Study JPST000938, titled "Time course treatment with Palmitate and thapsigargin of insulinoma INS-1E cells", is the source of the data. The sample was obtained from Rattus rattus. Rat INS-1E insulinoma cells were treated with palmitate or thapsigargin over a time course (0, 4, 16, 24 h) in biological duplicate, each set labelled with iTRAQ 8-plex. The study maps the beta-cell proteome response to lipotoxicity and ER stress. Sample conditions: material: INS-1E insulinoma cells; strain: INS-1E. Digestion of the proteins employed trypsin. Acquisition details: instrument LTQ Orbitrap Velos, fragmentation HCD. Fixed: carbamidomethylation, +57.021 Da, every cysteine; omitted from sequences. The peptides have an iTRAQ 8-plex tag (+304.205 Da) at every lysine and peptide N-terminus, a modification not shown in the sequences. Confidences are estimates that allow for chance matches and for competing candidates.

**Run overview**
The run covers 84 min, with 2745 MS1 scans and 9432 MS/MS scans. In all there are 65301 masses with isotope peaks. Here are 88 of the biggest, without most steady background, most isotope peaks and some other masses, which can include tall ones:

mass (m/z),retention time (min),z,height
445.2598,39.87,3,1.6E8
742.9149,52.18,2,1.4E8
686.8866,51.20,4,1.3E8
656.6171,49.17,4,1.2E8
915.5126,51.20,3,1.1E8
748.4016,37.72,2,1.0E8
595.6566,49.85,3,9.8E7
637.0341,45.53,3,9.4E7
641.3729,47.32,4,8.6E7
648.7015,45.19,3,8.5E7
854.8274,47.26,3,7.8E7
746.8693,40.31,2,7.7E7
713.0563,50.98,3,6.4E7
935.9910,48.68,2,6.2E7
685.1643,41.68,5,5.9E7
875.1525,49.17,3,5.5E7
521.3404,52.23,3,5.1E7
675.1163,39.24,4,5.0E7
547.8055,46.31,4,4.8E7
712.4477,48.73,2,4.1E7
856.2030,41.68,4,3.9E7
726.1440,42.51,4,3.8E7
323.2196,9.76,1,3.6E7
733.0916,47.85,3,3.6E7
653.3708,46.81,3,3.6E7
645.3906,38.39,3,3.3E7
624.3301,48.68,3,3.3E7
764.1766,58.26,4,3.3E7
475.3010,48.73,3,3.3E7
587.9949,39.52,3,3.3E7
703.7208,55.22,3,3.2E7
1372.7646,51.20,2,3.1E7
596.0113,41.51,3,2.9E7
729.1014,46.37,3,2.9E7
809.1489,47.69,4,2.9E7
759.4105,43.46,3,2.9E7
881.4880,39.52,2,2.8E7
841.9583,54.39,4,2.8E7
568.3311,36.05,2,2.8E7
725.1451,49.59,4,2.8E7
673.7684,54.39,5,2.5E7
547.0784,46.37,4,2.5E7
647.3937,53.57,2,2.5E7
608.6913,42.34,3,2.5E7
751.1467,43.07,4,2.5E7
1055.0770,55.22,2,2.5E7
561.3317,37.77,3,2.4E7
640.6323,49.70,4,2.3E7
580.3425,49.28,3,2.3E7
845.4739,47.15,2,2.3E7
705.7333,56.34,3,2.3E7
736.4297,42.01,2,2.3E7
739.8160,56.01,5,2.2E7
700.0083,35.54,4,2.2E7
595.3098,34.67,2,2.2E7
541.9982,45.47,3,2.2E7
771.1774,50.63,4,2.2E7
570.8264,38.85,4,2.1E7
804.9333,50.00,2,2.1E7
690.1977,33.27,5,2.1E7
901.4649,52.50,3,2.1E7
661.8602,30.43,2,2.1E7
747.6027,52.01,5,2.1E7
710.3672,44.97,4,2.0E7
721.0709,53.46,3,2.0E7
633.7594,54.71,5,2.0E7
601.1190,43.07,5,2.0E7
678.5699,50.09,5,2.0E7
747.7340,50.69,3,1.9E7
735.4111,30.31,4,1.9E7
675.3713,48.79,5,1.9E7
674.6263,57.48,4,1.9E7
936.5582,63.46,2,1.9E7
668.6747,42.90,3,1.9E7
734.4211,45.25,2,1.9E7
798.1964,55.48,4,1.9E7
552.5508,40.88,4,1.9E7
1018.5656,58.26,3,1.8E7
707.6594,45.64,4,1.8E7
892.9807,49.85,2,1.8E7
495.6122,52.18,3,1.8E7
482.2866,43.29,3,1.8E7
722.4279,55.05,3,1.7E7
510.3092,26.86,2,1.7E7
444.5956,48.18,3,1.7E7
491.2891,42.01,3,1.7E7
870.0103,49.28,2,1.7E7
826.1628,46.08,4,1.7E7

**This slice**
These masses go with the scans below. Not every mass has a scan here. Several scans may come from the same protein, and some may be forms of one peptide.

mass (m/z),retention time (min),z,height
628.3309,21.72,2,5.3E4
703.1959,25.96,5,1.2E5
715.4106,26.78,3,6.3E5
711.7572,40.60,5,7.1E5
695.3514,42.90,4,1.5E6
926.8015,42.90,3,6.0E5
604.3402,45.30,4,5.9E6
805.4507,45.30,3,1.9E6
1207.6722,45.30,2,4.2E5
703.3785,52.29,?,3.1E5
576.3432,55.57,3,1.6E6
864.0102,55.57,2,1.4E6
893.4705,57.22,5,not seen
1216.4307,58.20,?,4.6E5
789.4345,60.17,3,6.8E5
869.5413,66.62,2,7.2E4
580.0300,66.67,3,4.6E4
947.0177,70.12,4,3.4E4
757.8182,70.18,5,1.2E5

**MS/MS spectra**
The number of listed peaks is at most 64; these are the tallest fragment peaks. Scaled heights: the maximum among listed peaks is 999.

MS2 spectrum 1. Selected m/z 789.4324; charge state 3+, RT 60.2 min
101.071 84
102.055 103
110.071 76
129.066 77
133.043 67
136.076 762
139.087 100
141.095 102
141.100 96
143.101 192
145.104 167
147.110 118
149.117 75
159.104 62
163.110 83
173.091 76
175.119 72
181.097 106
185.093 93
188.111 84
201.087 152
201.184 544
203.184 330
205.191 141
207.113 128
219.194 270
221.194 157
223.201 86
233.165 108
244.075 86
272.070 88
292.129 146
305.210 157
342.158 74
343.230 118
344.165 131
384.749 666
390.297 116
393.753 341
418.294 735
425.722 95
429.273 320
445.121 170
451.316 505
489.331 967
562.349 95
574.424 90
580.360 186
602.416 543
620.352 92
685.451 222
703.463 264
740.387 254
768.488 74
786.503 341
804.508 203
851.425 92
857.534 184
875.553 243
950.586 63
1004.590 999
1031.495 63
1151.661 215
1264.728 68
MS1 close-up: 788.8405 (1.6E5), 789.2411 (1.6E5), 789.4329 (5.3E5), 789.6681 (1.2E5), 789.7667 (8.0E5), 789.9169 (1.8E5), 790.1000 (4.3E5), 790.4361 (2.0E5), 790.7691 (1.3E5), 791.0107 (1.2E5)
Top candidate: LALTTAEFLAYQCEK
Conf.: high
Source protein: V-type proton ATPase subunit B, brain isoform (Atp6v1b2, P62815, Rattus norvegicus)
Fragment assignments: y1 (451.316); y2 (580.360); y3 (740.387); b1 (418.294); b2 (489.331); b3 (602.416); b4 (703.463); b5 (804.508); b6 (875.553); b7 (1004.590); b8 (1151.661); b9 (1264.728); y2-18 (562.349); y4-17 (851.425); y4-18^2+ (425.722); b4-18 (685.451); b5-18 (786.503); b6-18 (857.534); a1 (390.297); a3 (574.424); int TA (173.091); int AE (201.087); int YQ (292.129); immonium Q (101.071); immonium E (102.055); immonium C(cam) (133.043); immonium Y (136.076); tag ion (305.210)

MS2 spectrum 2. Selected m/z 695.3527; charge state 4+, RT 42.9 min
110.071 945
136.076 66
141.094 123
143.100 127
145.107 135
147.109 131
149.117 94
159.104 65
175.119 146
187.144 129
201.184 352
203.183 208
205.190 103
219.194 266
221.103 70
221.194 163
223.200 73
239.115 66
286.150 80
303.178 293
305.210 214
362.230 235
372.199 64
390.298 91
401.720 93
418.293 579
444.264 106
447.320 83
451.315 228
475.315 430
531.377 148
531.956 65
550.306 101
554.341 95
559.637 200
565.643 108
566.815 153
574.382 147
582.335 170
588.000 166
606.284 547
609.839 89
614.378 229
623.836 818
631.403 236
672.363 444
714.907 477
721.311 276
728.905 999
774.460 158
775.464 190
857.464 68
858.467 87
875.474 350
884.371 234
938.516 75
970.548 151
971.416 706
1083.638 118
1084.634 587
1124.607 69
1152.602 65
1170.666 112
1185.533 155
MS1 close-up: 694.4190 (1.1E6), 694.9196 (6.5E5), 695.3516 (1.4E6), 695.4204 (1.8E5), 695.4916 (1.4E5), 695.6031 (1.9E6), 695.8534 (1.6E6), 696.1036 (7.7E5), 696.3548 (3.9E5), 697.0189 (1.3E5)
Top candidate: GIVGEDTRNPLHTLSYDSSEQR
Conf.: high
Source protein: A-kinase anchor protein SPHKAP (Sphkap, P0C6C0, Rattus norvegicus)
Fragment assignments: y1 (175.119); y2 (303.178); y5 (606.284); y6 (721.311); y7 (884.371); y8 (971.416); y10 (1185.533); b1 (362.230); b2 (475.315); b3 (574.382); b4 (631.403); b6 (875.474); b8^2+ (566.815); b9^2+ (623.836); b10^2+ (672.363); b11^2+ (728.905); b12^3+ (531.956); b13^3+ (565.643); y2-17 (286.150); b6-18 (857.464); a2 (447.320); int HT-18 (221.103); int HT (239.115); int TRN (372.199); immonium H (110.071); immonium Y (136.076); tag ion (305.210)

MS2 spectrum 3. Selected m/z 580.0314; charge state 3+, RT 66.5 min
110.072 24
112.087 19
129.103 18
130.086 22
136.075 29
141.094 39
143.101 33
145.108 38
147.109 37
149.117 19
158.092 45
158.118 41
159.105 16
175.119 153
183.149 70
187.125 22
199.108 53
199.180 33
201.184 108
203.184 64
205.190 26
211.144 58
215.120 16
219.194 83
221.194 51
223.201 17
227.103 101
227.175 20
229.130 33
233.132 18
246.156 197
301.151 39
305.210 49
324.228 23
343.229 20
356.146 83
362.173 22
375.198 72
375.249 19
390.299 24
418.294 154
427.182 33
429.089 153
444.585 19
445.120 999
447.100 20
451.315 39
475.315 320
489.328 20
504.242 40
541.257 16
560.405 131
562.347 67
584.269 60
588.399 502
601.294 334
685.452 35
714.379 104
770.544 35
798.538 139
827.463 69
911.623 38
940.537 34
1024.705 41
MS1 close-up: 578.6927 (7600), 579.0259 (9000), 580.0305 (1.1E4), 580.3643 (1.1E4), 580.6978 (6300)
Top candidate: LGLPLLLLPEEAR
Conf.: high
Source protein: tRNA-splicing endonuclease subunit Sen34 (Tsen34, A0ABK0L8H2, Rattus norvegicus)
Fragment assignments: y1 (175.119); y2 (246.156); y3 (375.198); y4 (504.242); y5 (601.294); y5^2+ (301.151); y6 (714.379); y7 (827.463); y8 (940.537); b1 (418.294); b2 (475.315); b3 (588.399); b4 (685.452); b5 (798.538); b6 (911.623); b7 (1024.705); y1-17 (158.092); y2-17 (229.130); y5-17 (584.269); a1 (390.299); a3 (560.405); a5 (770.544); int LP-28 (183.149); int PE-28 (199.108); int LL-28 (199.180); int LP (211.144); int PE (227.103); int LL (227.175); int LPL (324.228); int PEE (356.146); int PEEA (427.182); immonium R-17 (112.087); tag ion (305.210)

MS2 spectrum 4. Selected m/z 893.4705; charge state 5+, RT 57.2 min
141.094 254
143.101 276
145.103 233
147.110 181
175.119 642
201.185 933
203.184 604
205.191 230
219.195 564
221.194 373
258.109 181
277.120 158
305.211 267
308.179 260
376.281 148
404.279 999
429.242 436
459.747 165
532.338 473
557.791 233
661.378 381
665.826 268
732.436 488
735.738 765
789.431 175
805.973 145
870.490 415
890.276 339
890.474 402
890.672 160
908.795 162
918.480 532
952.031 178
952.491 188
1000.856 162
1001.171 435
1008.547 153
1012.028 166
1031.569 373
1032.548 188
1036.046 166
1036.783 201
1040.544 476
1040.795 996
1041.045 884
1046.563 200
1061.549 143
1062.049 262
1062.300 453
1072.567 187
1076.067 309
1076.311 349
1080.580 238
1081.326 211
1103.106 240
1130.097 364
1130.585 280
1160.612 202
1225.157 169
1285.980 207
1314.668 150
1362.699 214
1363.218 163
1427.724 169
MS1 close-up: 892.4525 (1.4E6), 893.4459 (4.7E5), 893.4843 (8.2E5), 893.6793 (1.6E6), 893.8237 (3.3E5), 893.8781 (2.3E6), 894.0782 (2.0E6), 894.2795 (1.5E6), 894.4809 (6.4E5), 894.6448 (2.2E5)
Top candidate: no confident match

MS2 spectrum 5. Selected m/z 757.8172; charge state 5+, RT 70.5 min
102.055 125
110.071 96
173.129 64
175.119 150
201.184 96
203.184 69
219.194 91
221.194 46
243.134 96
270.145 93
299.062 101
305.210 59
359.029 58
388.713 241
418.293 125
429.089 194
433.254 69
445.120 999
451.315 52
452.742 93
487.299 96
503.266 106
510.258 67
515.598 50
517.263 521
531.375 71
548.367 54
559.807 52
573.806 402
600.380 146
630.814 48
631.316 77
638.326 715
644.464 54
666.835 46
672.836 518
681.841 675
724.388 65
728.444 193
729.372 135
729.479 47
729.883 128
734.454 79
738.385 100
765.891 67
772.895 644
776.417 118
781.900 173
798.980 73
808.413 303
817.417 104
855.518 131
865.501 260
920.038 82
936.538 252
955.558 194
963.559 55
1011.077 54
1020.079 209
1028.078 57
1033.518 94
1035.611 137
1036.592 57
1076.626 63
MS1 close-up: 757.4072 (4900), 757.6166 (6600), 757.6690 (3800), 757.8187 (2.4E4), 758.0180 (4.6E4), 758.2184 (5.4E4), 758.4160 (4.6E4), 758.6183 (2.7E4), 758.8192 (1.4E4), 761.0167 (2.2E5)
Top candidate: RAEDQELESLSAIEAELEKVAHQLQALR
Conf.: high
Source protein: Chromogranin-A (Chga, P10354, Rattus norvegicus)
Fragment assignments: y1 (175.119); y4 (487.299); y5 (600.380); y6 (728.444); y7 (865.501); y7^2+ (433.254); y8 (936.538); y9 (1035.611); y10^2+ (734.454); y11^2+ (798.980); y12^2+ (855.518); y13^2+ (920.038); y14^2+ (955.558); y15^2+ (1020.079); y16^2+ (1076.626); b4 (776.417); b4^2+ (388.713); b5^2+ (452.742); b6 (1033.518); b6^2+ (517.263); b7^2+ (573.806); b8^2+ (638.326); b9^2+ (681.841); b10^2+ (738.385); b11^2+ (781.900); b12^2+ (817.417); y15-18^2+ (1011.077); b9-18^2+ (672.836); b10-18^2+ (729.372); b11-18^2+ (772.895); b12-18^2+ (808.413); int EL (243.134); immonium E (102.055); immonium H (110.071); tag ion (305.210); b10-18^2+ M+1 (729.883)

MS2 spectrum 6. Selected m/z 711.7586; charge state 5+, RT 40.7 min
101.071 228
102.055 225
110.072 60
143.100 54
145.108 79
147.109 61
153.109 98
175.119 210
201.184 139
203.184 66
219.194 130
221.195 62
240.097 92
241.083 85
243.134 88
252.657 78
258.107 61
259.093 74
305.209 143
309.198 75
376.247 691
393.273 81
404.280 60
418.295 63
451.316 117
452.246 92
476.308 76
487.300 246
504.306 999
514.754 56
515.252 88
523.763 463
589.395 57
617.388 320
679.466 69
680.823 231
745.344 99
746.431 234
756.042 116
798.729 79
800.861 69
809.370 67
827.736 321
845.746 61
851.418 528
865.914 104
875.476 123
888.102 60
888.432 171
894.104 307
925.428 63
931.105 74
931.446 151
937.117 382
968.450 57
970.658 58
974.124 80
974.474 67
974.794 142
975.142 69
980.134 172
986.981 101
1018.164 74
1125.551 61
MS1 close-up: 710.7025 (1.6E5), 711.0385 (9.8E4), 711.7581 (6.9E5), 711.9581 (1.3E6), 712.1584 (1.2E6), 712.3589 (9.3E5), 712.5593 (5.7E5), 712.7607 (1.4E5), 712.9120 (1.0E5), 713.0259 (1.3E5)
Top candidate: AQLEEQASQHRLELQEAQDQCRDAQLR
Conf.: high
Source protein: CAP-GLY domain containing linker protein 2 (Clip2, G3V949, Rattus norvegicus)
Fragment assignments: y1 (175.119); y4 (487.300); y8^2+ (523.763); y11^2+ (680.823); y12^2+ (745.344); y13^2+ (809.370); y14^2+ (865.914); y16^2+ (986.981); y20^3+ (827.736); y21^3+ (851.418); y22^3+ (894.104); y23^3+ (937.117); y24^3+ (980.134); b1 (376.247); b2 (504.306); b3 (617.388); b4 (746.431); b5 (875.476); y8-18^2+ (514.754); y8-17^2+ (515.252); y13-17^2+ (800.861); a2 (476.308); a3 (589.395); int EQ-18 (240.097); int EE-18 (241.083); int LE (243.134); int EQ (258.107); int EE (259.093); immonium Q (101.071); immonium E (102.055); immonium H (110.072); tag ion (305.209)

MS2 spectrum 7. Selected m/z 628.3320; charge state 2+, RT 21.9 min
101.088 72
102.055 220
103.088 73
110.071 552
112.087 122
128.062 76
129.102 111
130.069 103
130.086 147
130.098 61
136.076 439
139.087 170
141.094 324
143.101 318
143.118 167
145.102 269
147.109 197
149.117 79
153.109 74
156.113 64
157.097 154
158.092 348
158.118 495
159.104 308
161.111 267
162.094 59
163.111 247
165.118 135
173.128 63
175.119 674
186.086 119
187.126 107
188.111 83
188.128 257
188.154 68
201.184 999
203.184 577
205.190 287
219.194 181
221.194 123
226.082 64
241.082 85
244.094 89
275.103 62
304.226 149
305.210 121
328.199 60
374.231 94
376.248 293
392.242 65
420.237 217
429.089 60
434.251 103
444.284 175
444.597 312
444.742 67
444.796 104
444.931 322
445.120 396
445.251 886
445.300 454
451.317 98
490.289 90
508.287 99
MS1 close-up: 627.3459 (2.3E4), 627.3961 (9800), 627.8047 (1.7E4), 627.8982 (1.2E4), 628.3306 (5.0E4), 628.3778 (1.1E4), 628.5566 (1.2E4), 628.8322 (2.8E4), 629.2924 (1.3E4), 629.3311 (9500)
Top candidate: ANEEYGLR
Conf.: fairly high
Source protein: Tight junction protein 2 (Tjp2, A0ABK0LFN1, Rattus norvegicus)
Fragment assignments: y1 (175.119); y4 (508.287); b1 (376.248); b2 (490.289); y1-17 (158.092); y3-17 (328.199); immonium E (102.055); immonium R-17 (112.087); immonium Y (136.076); tag ion (305.210)

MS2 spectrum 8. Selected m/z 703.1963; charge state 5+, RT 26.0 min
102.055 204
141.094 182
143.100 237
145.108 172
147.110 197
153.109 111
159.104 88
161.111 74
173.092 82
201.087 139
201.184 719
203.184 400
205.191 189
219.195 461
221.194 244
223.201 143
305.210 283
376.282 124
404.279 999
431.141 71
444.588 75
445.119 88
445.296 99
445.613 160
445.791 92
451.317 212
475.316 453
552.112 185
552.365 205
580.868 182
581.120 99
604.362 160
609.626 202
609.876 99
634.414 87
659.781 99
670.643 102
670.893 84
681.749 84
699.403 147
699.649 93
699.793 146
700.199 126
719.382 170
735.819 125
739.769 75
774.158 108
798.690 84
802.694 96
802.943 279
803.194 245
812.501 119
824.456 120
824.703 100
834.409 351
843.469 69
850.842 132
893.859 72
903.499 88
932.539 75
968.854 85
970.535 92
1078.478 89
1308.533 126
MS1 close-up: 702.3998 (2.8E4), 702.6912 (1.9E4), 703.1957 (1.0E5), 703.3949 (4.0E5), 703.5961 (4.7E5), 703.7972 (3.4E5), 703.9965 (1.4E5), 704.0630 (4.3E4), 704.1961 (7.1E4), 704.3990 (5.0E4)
Top candidate: unassigned

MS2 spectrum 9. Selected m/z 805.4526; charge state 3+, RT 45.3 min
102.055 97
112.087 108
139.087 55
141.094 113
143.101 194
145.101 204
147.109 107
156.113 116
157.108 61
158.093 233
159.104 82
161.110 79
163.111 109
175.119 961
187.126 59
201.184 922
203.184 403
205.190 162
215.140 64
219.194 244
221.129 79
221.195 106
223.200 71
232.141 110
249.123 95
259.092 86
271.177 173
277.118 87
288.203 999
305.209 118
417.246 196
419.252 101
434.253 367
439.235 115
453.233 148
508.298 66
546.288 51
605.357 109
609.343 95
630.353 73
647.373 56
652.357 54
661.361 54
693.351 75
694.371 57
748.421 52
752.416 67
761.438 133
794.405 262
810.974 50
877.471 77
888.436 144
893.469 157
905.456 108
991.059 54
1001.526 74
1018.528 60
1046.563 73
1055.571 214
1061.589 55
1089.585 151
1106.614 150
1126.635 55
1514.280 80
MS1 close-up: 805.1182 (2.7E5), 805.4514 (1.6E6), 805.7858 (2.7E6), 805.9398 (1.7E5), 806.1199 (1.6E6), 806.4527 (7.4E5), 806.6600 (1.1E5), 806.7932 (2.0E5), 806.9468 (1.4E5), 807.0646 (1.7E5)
Top candidate: EGREEIAKVTFEELR
Conf.: high
Source protein: Acetoacetyl-CoA synthetase (Aacs, Q9JMI1, Rattus norvegicus)
Fragment assignments: y1 (175.119); y2 (288.203); y3 (417.246); y4 (546.288); y5 (693.351); y6 (794.405); y7 (893.469); y14^2+ (991.059); b1 (434.253); b3 (647.373); b5 (905.456); b5^2+ (453.233); b6 (1018.528); b7 (1089.585); b8^2+ (761.438); b9^2+ (810.974); y1-18 (157.108); y1-17 (158.093); y2-17 (271.177); b3-17 (630.353); b5-17 (888.436); b6-17 (1001.526); b13-17^2+ (1055.571); a5 (877.471); a7 (1061.589); int TF-28 (221.129); int TF (249.123); int EE (259.092); int FE (277.118); immonium E (102.055); immonium R-17 (112.087); tag ion (305.209)

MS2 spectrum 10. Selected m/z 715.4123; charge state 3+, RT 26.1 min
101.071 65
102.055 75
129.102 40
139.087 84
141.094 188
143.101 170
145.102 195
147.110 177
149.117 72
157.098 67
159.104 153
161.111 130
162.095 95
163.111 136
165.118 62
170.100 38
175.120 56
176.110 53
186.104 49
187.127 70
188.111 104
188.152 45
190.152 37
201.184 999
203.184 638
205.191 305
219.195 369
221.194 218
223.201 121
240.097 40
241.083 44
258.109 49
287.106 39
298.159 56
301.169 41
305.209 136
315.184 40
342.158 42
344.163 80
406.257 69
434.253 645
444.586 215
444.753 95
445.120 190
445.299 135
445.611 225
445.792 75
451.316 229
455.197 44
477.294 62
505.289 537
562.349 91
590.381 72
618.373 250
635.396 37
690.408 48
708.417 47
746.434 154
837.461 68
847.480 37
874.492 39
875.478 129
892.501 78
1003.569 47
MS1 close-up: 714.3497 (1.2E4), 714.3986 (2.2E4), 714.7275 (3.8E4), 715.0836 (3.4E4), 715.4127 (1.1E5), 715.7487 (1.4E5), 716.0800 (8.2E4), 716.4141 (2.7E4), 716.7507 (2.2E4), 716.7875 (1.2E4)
Top candidate: EALQEKEEQK
Conf.: high
Source protein: Splicing factor 3b, subunit 2 (Predicted), isoform CRA_a (Sf3b2, A6HZ38, Rattus norvegicus)
Fragment assignments: y1 (451.316); y3 (708.417); y4 (837.461); b1 (434.253); b2 (505.289); b3 (618.373); b4 (746.434); b5 (875.478); y2-17 (562.349); y3-18 (690.408); a1 (406.257); a2 (477.294); a3 (590.381); a5 (847.480); immonium Q (101.071); immonium E (102.055); tag ion (305.209)

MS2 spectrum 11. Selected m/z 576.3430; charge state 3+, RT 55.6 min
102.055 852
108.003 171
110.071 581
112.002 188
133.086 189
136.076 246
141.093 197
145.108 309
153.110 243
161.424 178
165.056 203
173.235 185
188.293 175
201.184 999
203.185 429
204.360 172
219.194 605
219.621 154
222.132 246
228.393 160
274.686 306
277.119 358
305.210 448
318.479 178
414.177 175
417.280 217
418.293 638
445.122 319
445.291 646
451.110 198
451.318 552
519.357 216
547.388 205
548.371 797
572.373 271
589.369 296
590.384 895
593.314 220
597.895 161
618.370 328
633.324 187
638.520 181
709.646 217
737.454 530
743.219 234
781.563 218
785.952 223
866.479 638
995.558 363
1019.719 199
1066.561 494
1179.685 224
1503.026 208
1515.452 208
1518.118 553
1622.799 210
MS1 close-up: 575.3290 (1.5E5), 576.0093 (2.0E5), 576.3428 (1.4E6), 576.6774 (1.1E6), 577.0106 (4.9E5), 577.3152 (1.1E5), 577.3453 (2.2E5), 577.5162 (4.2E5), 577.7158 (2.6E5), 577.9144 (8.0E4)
Top candidate: LTAFEEAIPK
Conf.: high
Source protein: Aspartyl aminopeptidase (Dnpep, A6JW17, Rattus norvegicus)
Fragment assignments: y1 (451.318); y2 (548.371); y2^2+ (274.686); b1 (418.293); b2 (519.357); b3 (590.384); b4 (737.454); b5 (866.479); b6 (995.558); b7 (1066.561); b8 (1179.685); b3-18 (572.373); immonium E (102.055); tag ion (305.210)

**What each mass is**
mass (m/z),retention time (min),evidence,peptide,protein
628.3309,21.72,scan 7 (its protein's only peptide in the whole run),ANEEYGLR,Tjp2 (rests on one peptide)
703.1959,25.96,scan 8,no label,-
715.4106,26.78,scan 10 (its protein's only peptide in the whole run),EALQEKEEQK,Sf3b2 (rests on one peptide)
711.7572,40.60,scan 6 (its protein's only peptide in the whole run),AQLEEQASQHRLELQEAQDQCRDAQLR,Clip2 (rests on one peptide)
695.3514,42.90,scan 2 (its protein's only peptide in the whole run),GIVGEDTRNPLHTLSYDSSEQR,Sphkap (rests on one peptide)
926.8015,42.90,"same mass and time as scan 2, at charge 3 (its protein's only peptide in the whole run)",GIVGEDTRNPLHTLSYDSSEQR,Sphkap (rests on one peptide)
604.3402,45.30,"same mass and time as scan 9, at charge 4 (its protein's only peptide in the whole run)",EGREEIAKVTFEELR,Aacs (rests on one peptide)
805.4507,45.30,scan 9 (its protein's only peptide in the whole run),EGREEIAKVTFEELR,Aacs (rests on one peptide)
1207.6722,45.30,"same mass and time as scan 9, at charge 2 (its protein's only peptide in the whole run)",EGREEIAKVTFEELR,Aacs (rests on one peptide)
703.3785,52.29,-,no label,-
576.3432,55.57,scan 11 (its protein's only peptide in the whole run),LTAFEEAIPK,Dnpep (rests on one peptide)
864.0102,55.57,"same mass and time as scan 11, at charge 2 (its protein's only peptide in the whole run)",LTAFEEAIPK,Dnpep (rests on one peptide)
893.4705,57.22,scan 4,no label,-
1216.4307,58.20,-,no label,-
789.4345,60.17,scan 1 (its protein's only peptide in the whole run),LALTTAEFLAYQCEK,Atp6v1b2 (rests on one peptide)
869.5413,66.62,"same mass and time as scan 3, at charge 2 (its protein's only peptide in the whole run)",LGLPLLLLPEEAR,Tsen34 (rests on one peptide)
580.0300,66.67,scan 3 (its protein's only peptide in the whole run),LGLPLLLLPEEAR,Tsen34 (rests on one peptide)
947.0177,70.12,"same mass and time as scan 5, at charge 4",RAEDQELESLSAIEAELEKVAHQLQALR,Chga
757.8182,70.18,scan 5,RAEDQELESLSAIEAELEKVAHQLQALR,Chga